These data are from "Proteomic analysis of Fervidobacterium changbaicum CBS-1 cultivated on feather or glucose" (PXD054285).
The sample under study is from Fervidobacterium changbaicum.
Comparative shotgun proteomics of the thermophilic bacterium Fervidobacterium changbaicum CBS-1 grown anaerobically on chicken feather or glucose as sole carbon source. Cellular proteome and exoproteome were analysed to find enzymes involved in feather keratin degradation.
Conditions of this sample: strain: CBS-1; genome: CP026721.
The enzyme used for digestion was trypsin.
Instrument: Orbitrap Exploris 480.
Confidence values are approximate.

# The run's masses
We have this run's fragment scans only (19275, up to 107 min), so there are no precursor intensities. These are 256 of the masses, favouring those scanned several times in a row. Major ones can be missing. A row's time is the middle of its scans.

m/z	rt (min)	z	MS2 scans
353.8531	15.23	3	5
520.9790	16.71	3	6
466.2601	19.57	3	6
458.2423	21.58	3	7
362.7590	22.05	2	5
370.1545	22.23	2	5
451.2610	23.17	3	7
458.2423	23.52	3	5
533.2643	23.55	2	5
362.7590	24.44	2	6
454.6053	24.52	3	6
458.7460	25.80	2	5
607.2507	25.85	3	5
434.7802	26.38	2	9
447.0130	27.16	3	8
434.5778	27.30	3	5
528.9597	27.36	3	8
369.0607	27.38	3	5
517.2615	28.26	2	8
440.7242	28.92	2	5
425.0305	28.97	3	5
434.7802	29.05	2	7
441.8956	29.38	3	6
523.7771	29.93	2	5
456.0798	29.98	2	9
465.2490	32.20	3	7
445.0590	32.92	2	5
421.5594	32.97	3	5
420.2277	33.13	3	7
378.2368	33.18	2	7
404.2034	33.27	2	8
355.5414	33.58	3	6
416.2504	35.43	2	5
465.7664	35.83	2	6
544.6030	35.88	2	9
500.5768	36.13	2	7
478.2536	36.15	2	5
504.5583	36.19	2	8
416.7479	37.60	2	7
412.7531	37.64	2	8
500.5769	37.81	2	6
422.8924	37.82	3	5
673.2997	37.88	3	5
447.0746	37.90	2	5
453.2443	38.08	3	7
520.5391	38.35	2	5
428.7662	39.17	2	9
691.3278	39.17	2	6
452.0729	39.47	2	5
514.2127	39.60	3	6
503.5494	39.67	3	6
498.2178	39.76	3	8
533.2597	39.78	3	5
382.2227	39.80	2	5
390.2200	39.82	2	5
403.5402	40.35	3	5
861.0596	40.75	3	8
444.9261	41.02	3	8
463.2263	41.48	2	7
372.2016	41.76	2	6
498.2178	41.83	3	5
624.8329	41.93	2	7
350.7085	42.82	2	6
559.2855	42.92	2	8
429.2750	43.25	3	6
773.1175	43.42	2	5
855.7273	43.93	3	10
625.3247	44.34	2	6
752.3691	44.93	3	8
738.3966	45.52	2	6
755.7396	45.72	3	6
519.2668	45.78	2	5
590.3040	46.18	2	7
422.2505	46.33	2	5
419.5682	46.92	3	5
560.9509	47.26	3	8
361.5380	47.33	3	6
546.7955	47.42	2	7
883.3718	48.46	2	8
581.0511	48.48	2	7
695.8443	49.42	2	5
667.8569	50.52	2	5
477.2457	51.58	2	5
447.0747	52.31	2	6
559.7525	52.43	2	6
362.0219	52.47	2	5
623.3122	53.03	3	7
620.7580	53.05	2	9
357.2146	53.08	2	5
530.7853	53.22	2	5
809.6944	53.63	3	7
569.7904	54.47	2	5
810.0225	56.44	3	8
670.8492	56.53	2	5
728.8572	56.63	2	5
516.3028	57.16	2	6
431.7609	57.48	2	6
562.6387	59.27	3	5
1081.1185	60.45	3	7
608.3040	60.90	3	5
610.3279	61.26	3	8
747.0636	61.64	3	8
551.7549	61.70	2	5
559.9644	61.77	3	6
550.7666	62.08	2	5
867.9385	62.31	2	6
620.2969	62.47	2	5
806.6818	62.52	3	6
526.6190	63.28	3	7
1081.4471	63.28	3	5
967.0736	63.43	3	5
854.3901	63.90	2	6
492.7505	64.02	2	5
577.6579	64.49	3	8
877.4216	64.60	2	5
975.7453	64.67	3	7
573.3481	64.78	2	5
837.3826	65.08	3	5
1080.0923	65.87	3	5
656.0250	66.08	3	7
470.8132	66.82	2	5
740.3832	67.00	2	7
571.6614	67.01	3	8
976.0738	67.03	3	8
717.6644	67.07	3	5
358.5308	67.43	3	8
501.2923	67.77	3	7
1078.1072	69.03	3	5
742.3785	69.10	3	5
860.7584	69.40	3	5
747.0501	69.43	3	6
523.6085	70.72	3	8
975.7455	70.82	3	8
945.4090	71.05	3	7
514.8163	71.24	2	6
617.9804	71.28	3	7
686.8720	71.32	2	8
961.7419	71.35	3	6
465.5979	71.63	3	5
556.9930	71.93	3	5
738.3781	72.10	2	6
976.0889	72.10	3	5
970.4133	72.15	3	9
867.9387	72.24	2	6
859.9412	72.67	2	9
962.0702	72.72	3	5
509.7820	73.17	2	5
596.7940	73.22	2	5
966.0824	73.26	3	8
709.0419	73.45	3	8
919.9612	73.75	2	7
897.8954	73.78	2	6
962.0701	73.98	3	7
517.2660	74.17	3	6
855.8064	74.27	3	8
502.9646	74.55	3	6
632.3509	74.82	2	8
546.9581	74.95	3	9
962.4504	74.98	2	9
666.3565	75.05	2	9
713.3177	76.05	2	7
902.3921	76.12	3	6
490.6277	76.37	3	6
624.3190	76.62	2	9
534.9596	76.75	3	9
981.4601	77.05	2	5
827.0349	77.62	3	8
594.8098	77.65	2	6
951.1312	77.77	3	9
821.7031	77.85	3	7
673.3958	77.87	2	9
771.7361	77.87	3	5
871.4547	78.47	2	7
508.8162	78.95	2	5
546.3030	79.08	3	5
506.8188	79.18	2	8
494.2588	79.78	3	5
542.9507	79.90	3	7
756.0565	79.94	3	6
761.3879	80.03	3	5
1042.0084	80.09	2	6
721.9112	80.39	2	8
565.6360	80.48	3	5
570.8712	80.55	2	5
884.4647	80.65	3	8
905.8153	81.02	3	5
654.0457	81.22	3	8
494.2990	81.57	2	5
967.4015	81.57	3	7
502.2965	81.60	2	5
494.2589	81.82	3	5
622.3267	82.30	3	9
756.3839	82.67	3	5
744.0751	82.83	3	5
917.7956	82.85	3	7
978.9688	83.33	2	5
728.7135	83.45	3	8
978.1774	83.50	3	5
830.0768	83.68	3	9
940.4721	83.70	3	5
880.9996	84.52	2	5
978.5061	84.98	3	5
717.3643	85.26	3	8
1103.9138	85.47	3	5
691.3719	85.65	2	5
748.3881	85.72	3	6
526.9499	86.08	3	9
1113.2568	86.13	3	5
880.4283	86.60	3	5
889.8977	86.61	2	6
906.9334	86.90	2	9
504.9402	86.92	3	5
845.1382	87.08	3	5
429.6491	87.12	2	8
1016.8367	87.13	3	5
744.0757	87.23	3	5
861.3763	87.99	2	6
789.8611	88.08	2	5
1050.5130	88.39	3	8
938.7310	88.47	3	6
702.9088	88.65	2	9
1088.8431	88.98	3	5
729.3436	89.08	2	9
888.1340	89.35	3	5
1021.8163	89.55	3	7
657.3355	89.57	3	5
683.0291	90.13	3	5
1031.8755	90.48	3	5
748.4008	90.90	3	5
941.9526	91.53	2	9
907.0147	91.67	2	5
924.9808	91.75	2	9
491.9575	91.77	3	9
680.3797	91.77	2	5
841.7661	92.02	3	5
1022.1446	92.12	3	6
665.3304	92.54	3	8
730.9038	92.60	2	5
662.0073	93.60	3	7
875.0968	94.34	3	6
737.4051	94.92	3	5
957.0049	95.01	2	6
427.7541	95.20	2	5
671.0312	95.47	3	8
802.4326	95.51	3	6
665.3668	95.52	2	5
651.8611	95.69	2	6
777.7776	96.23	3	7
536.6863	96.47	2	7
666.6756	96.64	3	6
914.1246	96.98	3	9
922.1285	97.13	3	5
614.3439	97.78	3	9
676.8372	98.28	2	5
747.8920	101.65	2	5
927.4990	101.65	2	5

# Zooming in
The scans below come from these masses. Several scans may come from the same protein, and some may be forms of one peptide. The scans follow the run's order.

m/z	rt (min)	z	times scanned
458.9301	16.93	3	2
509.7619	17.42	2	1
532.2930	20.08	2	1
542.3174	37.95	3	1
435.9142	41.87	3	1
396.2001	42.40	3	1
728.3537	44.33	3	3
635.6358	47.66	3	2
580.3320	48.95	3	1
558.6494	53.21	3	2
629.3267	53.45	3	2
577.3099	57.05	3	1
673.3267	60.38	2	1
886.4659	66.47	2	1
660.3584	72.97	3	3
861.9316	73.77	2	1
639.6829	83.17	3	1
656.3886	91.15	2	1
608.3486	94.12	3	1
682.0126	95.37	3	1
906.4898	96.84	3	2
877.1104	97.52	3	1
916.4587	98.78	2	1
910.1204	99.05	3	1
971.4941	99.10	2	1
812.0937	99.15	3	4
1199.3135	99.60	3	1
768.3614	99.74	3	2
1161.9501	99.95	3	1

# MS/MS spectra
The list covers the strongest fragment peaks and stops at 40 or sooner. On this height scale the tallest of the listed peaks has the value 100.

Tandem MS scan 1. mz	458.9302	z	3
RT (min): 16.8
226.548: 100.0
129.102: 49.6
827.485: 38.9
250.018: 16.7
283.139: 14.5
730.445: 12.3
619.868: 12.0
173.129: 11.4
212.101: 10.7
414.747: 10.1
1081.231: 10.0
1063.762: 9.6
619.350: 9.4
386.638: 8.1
Labelled peaks:
y5 730.445
y6 827.485
y10²⁺ 619.350
y1-H2O 129.102
Peptide call: HPNAKPWQIRK
Estimated confidence: 0.90
Could also be: none close

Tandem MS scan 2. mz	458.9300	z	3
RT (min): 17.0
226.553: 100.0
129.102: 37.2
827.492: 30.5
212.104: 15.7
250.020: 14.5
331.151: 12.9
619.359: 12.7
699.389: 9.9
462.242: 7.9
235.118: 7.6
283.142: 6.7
Labelled peaks:
y6 827.492
y10²⁺ 619.359
b2 235.118
y1-H2O 129.102
b3-H2O 331.151
int. PNA 283.142
Peptide call: HPNAKPWQIRK
Estimated confidence: 0.90
Could also be: none close

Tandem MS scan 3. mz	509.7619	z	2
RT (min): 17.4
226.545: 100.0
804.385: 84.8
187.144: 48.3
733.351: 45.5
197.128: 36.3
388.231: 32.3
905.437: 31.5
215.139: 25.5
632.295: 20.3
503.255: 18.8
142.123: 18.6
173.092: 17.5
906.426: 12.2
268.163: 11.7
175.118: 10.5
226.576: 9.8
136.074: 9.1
Labelled peaks:
y1 175.118
y6 804.385
y7 905.437
b2 215.139
b2-H2O 197.128
a2 187.144
Peptide call: LTEEEKNR
Estimated confidence: 0.70
Could also be: none close
From: Alpha-S2-casein (CSN1S2, P02663, Bos taurus), a common contaminant, if the peptide is right

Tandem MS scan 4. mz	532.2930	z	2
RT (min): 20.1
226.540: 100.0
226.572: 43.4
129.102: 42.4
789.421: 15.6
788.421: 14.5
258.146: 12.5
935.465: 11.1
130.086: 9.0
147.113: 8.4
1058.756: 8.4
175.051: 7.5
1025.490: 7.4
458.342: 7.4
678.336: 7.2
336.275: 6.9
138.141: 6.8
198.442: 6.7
Labelled peaks:
y1 147.113
y7 788.421
y8 935.465
b7 789.421
y1-H2O 129.102
y1-NH3 130.086
y2-NH3 258.146
Peptide call: KFGEEVVQK
Estimated confidence: 0.95
Could also be: none close

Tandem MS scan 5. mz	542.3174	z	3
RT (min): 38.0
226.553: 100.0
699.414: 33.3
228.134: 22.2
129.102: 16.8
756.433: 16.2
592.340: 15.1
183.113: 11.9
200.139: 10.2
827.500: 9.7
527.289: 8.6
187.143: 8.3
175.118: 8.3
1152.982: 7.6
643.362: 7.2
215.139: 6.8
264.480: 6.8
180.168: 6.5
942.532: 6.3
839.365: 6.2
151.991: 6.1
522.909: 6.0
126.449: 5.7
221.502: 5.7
Labelled peaks:
y1 175.118
y6 699.414
y7 827.500
y8 942.532
y10²⁺ 592.340
y13²⁺ 756.433
b2 228.134
y9-NH3²⁺ 527.289
a2 200.139
Peptide call: INLTLQDKPGELKR
Estimated confidence: 0.99
Could also be: none close

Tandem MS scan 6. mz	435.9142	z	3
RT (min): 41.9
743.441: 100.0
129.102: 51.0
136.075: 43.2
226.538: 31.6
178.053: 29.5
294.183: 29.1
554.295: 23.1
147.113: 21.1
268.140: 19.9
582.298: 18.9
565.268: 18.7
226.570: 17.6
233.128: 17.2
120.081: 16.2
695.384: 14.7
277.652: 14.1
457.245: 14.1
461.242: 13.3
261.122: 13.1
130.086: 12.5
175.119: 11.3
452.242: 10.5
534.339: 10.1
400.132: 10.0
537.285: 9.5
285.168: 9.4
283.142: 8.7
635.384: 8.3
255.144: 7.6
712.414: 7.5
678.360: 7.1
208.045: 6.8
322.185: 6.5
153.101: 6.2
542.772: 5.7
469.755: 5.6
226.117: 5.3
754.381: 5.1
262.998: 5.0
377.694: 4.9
Labelled peaks: nothing assigned
Peptide call: unidentified

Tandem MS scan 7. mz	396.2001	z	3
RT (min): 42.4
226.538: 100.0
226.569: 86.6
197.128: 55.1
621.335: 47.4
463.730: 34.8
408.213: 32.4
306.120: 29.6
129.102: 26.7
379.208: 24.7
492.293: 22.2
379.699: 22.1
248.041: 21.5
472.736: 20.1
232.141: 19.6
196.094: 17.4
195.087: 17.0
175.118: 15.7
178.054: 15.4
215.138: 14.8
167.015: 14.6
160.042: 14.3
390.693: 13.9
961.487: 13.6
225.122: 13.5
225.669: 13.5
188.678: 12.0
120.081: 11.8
Labelled peaks:
y1 175.118
y2 232.141
y3 379.208
y4 492.293
y5 621.335
y6²⁺ 379.699
y7²⁺ 408.213
y8²⁺ 472.736
y8-H2O²⁺ 463.730
b2-H2O 225.122
a2 215.138
immonium F 120.081
Peptide call: ELEGHELFGR
Estimated confidence: 0.99
Could also be: none close
From: 3-phosphoglycerate dehydrogenase (CBS1_01055, A0ABX5QQ32)

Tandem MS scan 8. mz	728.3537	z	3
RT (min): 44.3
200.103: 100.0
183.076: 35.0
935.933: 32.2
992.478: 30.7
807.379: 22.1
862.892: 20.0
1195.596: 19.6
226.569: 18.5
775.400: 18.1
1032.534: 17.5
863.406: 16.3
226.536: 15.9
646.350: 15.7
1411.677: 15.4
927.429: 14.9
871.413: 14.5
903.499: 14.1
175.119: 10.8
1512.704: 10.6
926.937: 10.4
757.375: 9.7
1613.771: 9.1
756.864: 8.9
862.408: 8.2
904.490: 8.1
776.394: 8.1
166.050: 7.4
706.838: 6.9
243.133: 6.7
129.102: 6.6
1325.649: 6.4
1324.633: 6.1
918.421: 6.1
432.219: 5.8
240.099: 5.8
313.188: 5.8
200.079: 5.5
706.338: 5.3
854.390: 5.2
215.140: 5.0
Labelled peaks:
y1 175.119
y3 432.219
y5 646.350
y6 775.400
y7 903.499
y8 1032.534
y9 1195.596
y10 1324.633
y11 1411.677
y11²⁺ 706.338
y12 1512.704
y12²⁺ 756.864
y13 1613.771
y13²⁺ 807.379
y14²⁺ 871.413
y15²⁺ 935.933
y16²⁺ 992.478
b2 200.103
b3 313.188
y6-H2O 757.375
y14-H2O²⁺ 862.408
y14-NH3²⁺ 862.892
y15-H2O²⁺ 926.937
y15-NH3²⁺ 927.429
b2-NH3 183.076
int. TL 215.140
int. IE 243.133
y11²⁺ 13C 706.838
Peptide call: AQIEQTTSEYEKETLQER
Estimated confidence: 0.99
Could also be: none close
From: Chaperonin GroEL (groL, A0ABX5QTC8)

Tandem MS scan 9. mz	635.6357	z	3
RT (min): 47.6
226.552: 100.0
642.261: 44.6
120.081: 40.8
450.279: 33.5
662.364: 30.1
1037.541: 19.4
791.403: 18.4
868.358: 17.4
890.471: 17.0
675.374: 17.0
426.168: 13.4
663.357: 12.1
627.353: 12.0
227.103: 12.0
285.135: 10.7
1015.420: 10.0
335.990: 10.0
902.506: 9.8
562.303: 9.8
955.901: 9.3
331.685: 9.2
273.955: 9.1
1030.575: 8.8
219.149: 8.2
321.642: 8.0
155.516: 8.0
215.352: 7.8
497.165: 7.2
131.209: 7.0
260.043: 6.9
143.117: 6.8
Labelled peaks:
y3 450.279
y5 662.364
y5²⁺ 331.685
y6 791.403
y7 890.471
y8 1037.541
b2 285.135
b5 642.261
b7 868.358
b8 1015.420
b7-NH3²⁺ 426.168
int. PE 227.103
immonium F 120.081
Peptide call: HFQDNPEFVEPDFRK
Estimated confidence: 0.99
Could also be: none close

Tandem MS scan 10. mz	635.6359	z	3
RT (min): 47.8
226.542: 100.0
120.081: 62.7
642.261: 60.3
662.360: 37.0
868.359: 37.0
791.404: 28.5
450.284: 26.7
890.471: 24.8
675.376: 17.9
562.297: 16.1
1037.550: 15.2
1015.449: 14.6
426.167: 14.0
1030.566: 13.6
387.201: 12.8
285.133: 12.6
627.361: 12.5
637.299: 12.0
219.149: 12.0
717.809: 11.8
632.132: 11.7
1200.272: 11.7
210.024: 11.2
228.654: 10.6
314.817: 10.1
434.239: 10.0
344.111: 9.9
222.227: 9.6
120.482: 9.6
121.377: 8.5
The same precursor as scan 9 and at about the same time. Recurring here: that scan's b2, b5, b7, y3, y5, y6, y7 and y8.
Labelled peaks:
y3 450.284
y5 662.360
y6 791.404
y7 890.471
y8 1037.550
b2 285.133
b5 642.261
b7 868.359
y6-H2O²⁺ 387.201
b7-NH3²⁺ 426.167
immonium F 120.081
Peptide call: HFQDNPEFVEPDFRK
Estimated confidence: 0.99
Could also be: none close

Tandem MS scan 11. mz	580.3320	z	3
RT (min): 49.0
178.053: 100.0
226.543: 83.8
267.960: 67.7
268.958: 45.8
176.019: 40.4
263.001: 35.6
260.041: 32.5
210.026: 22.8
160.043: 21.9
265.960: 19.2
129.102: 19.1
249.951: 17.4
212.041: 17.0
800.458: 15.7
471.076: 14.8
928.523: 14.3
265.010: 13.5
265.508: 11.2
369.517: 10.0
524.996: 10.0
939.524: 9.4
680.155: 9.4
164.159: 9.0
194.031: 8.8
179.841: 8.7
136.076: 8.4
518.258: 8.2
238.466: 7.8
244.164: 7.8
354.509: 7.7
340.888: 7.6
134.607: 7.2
Labelled peaks:
y8 800.458
y10 928.523
b10 939.524
y1-H2O 129.102
Peptide call: GKAEIQAIGAGAVNQAIK
Estimated confidence: 0.60
Could also be: none close

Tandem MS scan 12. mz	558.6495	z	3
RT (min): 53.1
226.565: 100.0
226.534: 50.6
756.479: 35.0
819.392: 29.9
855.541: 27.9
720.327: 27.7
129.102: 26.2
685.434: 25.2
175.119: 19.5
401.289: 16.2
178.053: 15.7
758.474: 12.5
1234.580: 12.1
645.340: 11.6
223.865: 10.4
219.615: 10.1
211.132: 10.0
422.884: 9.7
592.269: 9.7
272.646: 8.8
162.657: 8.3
Labelled peaks:
y1 175.119
y3 401.289
y6 685.434
y7 756.479
y8 855.541
b5 592.269
b6 720.327
b7 819.392
Peptide call: KYDGQQVVAGNIILR
Estimated confidence: 0.99
Could also be: none close

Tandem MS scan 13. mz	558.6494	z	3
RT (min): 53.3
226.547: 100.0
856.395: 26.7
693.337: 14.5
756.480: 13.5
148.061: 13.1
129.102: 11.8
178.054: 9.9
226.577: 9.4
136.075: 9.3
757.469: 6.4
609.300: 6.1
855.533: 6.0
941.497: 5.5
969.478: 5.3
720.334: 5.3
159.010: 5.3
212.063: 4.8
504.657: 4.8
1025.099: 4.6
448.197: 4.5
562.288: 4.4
The same precursor as scan 12 and at about the same time. Shared peaks include scan 12's b6, y7 and y8.
Labelled peaks:
y7 756.480
y8 855.533
b6 720.334
immonium Y 136.075
Peptide call: KYDGQQVVAGNIILR
Estimated confidence: 0.60
Could also be: none close

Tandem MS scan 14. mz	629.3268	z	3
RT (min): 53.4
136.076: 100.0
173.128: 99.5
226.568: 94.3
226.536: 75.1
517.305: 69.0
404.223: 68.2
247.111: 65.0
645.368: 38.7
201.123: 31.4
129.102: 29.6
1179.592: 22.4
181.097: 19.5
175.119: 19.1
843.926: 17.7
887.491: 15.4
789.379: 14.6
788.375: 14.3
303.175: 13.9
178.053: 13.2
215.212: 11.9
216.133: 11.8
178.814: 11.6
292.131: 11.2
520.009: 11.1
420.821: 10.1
Labelled peaks: nothing assigned
Peptide call: unassigned

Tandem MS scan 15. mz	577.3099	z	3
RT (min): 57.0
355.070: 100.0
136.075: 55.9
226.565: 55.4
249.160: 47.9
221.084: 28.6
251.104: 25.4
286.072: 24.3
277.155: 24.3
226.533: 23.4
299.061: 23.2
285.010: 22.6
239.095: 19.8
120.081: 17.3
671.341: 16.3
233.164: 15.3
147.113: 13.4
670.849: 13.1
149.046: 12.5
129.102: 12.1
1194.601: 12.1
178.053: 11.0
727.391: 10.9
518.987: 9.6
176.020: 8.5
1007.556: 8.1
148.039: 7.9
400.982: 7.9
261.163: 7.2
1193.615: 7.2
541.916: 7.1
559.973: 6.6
Labelled peaks:
y1 147.113
y9 1007.556
y11 1193.615
y12²⁺ 670.849
y13²⁺ 727.391
b2 277.155
y1-H2O 129.102
a2 249.160
immonium F 120.081
immonium Y 136.075
Peptide call: YLIFADEAEKAGFKK
Estimated confidence: 0.90
Could also be: none close

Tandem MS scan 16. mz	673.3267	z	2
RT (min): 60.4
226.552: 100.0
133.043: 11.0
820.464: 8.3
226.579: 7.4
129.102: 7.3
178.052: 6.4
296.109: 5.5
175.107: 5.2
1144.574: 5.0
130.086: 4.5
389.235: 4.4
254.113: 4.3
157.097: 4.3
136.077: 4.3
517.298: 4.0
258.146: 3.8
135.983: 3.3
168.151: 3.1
Labelled peaks:
y3 389.235
y5 517.298
y8 820.464
y1-H2O 129.102
y1-NH3 130.086
y2-H2O 258.146
a2 175.107
immonium C(cam) 133.043
immonium Y 136.077
Peptide call: TTC(cam)YFGVGAIEK
Estimated confidence: 0.90
Could also be: none close

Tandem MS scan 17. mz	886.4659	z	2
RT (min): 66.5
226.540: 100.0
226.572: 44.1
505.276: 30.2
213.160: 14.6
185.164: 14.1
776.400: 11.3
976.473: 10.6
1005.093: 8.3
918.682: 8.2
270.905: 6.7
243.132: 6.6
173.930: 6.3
Labelled peaks:
y4 505.276
y7 776.400
y9 976.473
b2 213.160
a2 185.164
Peptide call: VLIEQNVEAGVDPNFK
Estimated confidence: 0.90
Could also be: none close

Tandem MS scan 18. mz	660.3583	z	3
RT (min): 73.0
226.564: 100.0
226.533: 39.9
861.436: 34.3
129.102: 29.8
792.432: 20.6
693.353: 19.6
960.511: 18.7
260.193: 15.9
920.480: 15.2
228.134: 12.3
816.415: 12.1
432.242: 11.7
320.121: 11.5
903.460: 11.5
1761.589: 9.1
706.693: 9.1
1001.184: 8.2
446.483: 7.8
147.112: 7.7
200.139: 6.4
Labelled peaks:
y1 147.112
y2 260.193
y4 432.242
y6 693.353
y7 792.432
y8 920.480
b2 200.139
b8 861.436
b9 960.511
y1-H2O 129.102
y8-NH3 903.460
int. VQ 228.134
int. FGD 320.121
Peptide call: AKYGVQVDVVQVNFGDIK
Estimated confidence: 0.99
Could also be: none close

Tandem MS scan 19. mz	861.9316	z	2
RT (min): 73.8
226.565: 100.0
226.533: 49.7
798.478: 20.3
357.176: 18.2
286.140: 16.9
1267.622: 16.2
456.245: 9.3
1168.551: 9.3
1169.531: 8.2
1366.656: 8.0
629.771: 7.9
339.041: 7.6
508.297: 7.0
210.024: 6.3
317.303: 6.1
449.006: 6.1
Labelled peaks:
y11 1168.551
y12 1267.622
b3 286.140
b4 357.176
b5 456.245
Peptide call: DGIAVVNEDYASLAASK
Estimated confidence: 0.90
Could also be: none close

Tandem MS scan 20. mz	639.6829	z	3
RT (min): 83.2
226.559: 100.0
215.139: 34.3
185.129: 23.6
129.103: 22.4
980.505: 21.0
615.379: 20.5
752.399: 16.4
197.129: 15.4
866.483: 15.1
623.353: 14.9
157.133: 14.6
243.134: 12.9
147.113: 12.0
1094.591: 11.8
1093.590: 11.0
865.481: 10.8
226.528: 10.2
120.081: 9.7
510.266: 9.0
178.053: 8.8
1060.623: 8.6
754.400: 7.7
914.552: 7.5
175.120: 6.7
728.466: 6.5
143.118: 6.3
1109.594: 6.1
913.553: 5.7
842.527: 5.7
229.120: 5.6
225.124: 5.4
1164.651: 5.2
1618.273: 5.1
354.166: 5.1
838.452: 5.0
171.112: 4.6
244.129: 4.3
Labelled peaks:
y1 147.113
y6 615.379
y7 728.466
y9 913.553
y10 1060.623
b2 243.134
y1-H2O 129.103
b2-H2O 225.124
b3-H2O 354.166
a2 215.139
immonium F 120.081
Peptide call: EIELEDKFANLGAQLVK
Estimated confidence: 0.90
Could also be: none close
From: Chaperonin GroEL (groL, A0ABX5QTC8)
Probably co-isolated: LALDLEIATYR (2+), giving y1 175.120, b2 185.129, y4 510.266, y5 623.353, y6 752.399, y7 865.481, y8 980.505, y9 1093.590

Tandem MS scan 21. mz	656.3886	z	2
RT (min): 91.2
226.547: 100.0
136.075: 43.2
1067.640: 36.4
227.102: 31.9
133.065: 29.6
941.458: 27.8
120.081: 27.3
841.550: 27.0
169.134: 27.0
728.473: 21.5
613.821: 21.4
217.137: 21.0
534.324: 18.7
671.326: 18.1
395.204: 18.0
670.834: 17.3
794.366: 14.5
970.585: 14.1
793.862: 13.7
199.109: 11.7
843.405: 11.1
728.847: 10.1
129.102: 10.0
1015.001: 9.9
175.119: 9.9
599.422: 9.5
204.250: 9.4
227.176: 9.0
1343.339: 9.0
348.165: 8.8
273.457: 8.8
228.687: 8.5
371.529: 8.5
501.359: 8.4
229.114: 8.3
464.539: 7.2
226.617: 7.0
Labelled peaks:
y1 175.119
y5 599.422
y6 728.473
y7 841.550
y8 970.585
y9 1067.640
y9²⁺ 534.324
a2 217.137
Peptide call: IMPEIEVLIVR
Estimated confidence: 0.99
Could also be: none close
From: 3-phosphoglycerate dehydrogenase (CBS1_01055, A0ABX5QQ32)

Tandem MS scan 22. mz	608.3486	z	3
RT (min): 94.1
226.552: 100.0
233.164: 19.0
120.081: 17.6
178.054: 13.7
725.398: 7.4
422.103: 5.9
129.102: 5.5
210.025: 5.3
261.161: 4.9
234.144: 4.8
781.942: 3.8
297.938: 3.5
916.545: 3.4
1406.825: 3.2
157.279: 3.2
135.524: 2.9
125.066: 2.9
Labelled peaks:
y2 234.144
y8 916.545
y13²⁺ 725.398
y14²⁺ 781.942
b2 261.161
y1-H2O 129.102
a2 233.164
immonium F 120.081
Peptide call: FIIDGFTLDKLNIVSK
Estimated confidence: 0.90
Could also be: none close

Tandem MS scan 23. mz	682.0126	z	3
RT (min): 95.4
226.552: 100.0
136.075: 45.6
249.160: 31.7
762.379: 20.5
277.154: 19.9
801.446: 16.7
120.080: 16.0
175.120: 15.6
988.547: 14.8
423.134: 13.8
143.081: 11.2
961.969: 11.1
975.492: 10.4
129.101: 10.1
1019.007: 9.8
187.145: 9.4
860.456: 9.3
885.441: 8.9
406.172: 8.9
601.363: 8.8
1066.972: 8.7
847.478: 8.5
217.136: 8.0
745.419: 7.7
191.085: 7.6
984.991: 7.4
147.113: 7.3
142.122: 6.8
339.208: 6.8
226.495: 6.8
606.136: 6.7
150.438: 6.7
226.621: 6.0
Labelled peaks:
y1 175.120
y6 745.419
y7 860.456
y8 988.547
y12²⁺ 762.379
b2 277.154
a2 249.160
int. C(cam)FD 423.134
immonium F 120.080
immonium Y 136.075
Peptide call: LYMIC(cam)FDIKDLETINR
Estimated confidence: 0.90
Could also be: none close

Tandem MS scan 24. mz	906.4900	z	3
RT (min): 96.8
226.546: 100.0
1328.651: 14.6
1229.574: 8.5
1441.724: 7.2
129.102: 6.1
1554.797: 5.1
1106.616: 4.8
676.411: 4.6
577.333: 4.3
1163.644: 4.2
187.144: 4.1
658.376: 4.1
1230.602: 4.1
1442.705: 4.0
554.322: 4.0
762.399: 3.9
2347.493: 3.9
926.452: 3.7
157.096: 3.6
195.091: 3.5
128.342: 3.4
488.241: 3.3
Labelled peaks:
y5 577.333
y6 676.411
y10 1106.616
y11 1163.644
b12 1229.574
b13 1328.651
b14 1441.724
b15 1554.797
a2 187.144
Peptide call: TIAYAIHADDTGVILGPSFVVKPSVF
Estimated confidence: 0.90
Could also be: none close

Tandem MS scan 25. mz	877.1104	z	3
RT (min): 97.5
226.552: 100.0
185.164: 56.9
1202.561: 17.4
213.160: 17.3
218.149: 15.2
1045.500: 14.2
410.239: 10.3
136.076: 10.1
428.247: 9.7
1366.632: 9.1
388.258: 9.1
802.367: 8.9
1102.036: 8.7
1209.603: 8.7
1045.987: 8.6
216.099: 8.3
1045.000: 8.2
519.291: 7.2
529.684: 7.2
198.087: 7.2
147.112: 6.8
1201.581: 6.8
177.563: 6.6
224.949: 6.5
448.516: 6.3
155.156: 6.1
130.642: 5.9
Labelled peaks:
y1 147.112
y2 218.149
y4 388.258
y5 519.291
y12 1202.561
y15²⁺ 802.367
y20²⁺ 1045.000
b2 213.160
b4 428.247
b4-H2O 410.239
a2 185.164
int. NT-H2O 198.087
int. NT 216.099
immonium Y 136.076
y20²⁺ 13C 1045.500
Peptide call: LVNTLGLDLSHTYGGGFMYAMAVAK
Estimated confidence: 0.90
Could also be: none close

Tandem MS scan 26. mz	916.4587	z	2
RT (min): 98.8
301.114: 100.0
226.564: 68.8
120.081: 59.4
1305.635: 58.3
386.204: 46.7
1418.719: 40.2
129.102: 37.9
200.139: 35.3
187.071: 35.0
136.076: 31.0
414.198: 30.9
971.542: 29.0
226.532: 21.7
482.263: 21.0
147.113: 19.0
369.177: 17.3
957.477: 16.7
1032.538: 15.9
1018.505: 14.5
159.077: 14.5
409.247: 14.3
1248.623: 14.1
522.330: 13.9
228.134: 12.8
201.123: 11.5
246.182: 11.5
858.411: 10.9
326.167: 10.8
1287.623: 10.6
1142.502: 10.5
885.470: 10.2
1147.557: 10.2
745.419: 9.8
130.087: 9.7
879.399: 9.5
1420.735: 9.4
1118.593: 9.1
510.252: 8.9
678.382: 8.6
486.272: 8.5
Labelled peaks:
y1 147.113
y2 246.182
y3 409.247
y4 522.330
y7 885.470
y8 1032.538
y9 1147.557
y10 1248.623
y11 1305.635
y12 1418.719
b2 187.071
b3 301.114
b4 414.198
y1-H2O 129.102
y1-NH3 130.087
y11-H2O 1287.623
b5-NH3 510.252
a2 159.077
a4 386.204
int. NI-CO 200.139
int. NI 228.134
immonium F 120.081
immonium Y 136.076
Peptide call: GENILGTDFSFELYVK
Estimated confidence: 0.99
Could also be: none close

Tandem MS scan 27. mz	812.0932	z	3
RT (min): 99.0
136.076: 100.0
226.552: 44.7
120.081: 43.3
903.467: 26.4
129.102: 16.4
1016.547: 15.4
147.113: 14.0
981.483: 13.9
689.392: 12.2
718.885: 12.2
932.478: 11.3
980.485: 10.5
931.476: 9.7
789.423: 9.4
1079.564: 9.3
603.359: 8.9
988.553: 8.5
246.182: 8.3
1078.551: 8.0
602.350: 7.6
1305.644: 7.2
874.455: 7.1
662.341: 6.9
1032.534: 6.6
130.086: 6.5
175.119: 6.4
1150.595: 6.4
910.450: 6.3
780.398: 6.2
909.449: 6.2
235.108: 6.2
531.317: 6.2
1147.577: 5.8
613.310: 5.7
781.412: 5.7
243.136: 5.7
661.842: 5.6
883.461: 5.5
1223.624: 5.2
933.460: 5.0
Compared with scan 26, this peptide measures about 602.35 Da heavier. The peaks in common include scan 26's y1, y2, y8, y9 and y11. Shifted by that mass: scan 26's b2 to 789.423 (b7 here), b3 to 903.467 (b8 here), b4 to 1016.547 (b9 here).
Labelled peaks:
y1 147.113
y2 246.182
y8 1032.534
y9 1147.577
y11 1305.644
b5 603.359
b7 789.423
b8 903.467
b9 1016.547
y1-H2O 129.102
y1-NH3 130.086
y6-NH3 781.412
b16-H2O²⁺ 883.461
a9 988.553
int. FS 235.108
immonium F 120.081
immonium Y 136.076
Peptide call: RYGLLGENILGTDFSFELYVK
Estimated confidence: 0.90
Could also be: none close

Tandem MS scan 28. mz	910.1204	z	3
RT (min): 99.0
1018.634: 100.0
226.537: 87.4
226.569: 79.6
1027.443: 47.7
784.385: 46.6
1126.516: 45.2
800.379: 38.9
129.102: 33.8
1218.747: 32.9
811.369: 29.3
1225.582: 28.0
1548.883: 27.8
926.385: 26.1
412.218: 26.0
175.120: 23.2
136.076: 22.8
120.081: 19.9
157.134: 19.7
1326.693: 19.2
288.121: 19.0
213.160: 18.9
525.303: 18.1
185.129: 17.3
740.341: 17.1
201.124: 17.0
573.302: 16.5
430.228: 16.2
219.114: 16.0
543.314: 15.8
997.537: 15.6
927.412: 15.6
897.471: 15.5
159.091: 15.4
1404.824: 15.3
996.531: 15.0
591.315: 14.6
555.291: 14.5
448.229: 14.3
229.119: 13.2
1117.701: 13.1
Labelled peaks:
y1 175.120
y3 448.229
y5 740.341
y6 811.369
y7 926.385
y8 1027.443
y9 1126.516
y10 1225.582
b2 219.114
b6 591.315
y3-H2O 430.228
b6-H2O 573.302
immonium F 120.081
immonium Y 136.076
immonium W 159.091
Peptide call: AFASTLPTSGGATLDIVVTDAYESWR
Estimated confidence: 0.90
Could also be: none close

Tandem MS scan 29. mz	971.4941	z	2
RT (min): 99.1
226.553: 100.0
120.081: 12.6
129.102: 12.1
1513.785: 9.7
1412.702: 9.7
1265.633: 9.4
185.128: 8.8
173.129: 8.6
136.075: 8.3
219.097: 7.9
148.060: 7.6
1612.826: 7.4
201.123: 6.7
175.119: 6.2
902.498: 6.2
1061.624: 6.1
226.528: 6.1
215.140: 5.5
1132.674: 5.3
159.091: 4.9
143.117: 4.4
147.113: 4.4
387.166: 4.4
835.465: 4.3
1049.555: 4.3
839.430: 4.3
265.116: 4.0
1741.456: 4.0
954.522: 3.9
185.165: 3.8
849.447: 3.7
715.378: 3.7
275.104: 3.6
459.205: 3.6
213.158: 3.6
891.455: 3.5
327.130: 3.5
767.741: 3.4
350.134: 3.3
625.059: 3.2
Labelled peaks:
y1 175.119
y8 902.498
y9 1049.555
y11 1265.633
y12 1412.702
b2 201.123
a2 173.129
immonium F 120.081
Peptide call: TVDTLFSEFGDLTLVER
Estimated confidence: 0.90
Could also be: none close

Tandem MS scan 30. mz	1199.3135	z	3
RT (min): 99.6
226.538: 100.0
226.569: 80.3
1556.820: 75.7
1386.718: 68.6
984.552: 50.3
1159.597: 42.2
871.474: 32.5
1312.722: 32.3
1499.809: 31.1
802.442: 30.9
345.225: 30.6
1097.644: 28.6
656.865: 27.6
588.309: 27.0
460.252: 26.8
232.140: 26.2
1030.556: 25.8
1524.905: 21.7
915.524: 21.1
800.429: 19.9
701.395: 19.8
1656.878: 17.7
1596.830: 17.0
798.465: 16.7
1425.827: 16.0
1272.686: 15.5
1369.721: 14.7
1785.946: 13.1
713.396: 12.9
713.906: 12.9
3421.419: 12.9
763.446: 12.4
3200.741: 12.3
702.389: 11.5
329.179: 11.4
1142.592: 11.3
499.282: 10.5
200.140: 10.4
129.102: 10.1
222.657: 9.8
Labelled peaks:
y2 232.140
y3 345.225
y4 460.252
y5 588.309
y6 701.395
y7 802.442
y8 915.524
y9 1030.556
y10 1159.597
y11 1272.686
y12 1386.718
y13 1499.809
y14 1556.820
y21²⁺ 1142.592
b2 200.140
b7 800.429
b8 871.474
b9 984.552
b10 1097.644
b13 1312.722
b13²⁺ 656.865
b14 1425.827
b14²⁺ 713.396
b15 1524.905
b16²⁺ 798.465
y12-NH3 1369.721
Peptide call: KAMLQDIAILTGGIVASEEVGINLEDLTLQDLGR
Estimated confidence: 0.99
Could also be: none close
From: Chaperonin GroEL (groL, A0ABX5QTC8)

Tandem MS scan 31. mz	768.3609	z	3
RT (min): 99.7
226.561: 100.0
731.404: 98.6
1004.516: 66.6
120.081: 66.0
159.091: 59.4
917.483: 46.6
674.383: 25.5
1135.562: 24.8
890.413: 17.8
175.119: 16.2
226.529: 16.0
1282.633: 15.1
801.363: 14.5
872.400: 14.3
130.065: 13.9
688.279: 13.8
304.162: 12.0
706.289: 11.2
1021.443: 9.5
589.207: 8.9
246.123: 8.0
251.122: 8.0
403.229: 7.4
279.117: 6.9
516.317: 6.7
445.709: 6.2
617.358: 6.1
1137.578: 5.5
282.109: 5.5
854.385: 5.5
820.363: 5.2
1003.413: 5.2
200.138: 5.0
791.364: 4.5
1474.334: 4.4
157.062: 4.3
Labelled peaks:
y1 175.119
y2 304.162
y3 403.229
y4 516.317
y5 617.358
y6 674.383
y7 731.404
y8 917.483
y9 1004.516
y10 1135.562
y11 1282.633
b7 706.289
b9 890.413
b10 1021.443
b6-H2O 589.207
b7-H2O 688.279
b8-H2O 801.363
b9-H2O 872.400
int. MF-CO 251.122
int. MF 279.117
immonium F 120.081
immonium W 159.091
Peptide call: ETSSSDVIAMFMSWGGTLVER
Estimated confidence: 0.99
Could also be: none close

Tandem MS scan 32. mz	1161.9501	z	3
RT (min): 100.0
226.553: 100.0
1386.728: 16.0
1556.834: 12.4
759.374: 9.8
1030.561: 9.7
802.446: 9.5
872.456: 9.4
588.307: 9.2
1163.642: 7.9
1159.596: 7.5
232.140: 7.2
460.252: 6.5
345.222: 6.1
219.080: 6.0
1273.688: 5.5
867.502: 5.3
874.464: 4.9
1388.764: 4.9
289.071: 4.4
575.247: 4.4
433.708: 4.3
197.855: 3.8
Against scan 30, this peptide measures about 112.09 Da lighter. Shared peaks include that scan's y3, y4, y5, y7, y9, y10, y12 and y14. Shifted by that mass: scan 30's b8 to 759.374 (b7 here), b9 to 872.456 (b8 here).
Labelled peaks:
y2 232.140
y3 345.222
y4 460.252
y5 588.307
y7 802.446
y9 1030.561
y10 1159.596
y12 1386.728
y14 1556.834
b2 219.080
b5 575.247
b7 759.374
b8 872.456
Peptide call: AM(ox)LQDIAILTGGIVASEEVGINLEDLTLQDLGR
Estimated confidence: 0.90
Could also be: none close
From: Chaperonin GroEL (groL, A0ABX5QTC8)

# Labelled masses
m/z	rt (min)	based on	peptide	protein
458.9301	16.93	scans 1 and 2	HPNAKPWQIRK	-
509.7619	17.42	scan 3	LTEEEKNR (uncertain)	CSN1S2 of Bos taurus, a contaminant, if the peptide is right
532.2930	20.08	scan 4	KFGEEVVQK	-
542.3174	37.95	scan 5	INLTLQDKPGELKR	-
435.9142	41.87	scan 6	unknown	-
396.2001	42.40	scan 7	ELEGHELFGR	3-phosphoglycerate dehydrogenase (A0ABX5QQ32)
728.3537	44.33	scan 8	AQIEQTTSEYEKETLQER	groL
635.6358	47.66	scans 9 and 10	HFQDNPEFVEPDFRK	-
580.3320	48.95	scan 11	GKAEIQAIGAGAVNQAIK (uncertain)	-
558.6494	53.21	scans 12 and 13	KYDGQQVVAGNIILR	-
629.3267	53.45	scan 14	unknown	-
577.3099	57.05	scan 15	YLIFADEAEKAGFKK	-
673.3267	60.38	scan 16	TTC(cam)YFGVGAIEK	-
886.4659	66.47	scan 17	VLIEQNVEAGVDPNFK	-
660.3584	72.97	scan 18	AKYGVQVDVVQVNFGDIK	-
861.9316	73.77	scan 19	DGIAVVNEDYASLAASK	-
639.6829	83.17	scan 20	EIELEDKFANLGAQLVK	groL
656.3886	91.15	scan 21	IMPEIEVLIVR	3-phosphoglycerate dehydrogenase (A0ABX5QQ32)
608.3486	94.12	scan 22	FIIDGFTLDKLNIVSK	-
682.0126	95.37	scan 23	LYMIC(cam)FDIKDLETINR	-
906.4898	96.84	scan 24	TIAYAIHADDTGVILGPSFVVKPSVF	-
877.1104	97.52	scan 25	LVNTLGLDLSHTYGGGFMYAMAVAK	-
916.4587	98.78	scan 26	GENILGTDFSFELYVK	-
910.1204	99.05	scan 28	AFASTLPTSGGATLDIVVTDAYESWR	-
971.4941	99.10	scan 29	TVDTLFSEFGDLTLVER	-
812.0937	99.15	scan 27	RYGLLGENILGTDFSFELYVK	-
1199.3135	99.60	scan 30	KAMLQDIAILTGGIVASEEVGINLEDLTLQDLGR	groL
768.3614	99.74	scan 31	ETSSSDVIAMFMSWGGTLVER	-
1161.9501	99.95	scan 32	AM(ox)LQDIAILTGGIVASEEVGINLEDLTLQDLGR	groL

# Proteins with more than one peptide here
- Scans 7 and 21: 2 peptides of 3-phosphoglycerate dehydrogenase (CBS1_01055, A0ABX5QQ32). These scans cover residues 38-48 and 131-140 of its 302 residues.
- Scans 8, 20, 30 and 32: 4 peptides of Chaperonin GroEL (groL, A0ABX5QTC8). These scans cover residues 58-74, 284-317 and 349-366 of its 538 residues.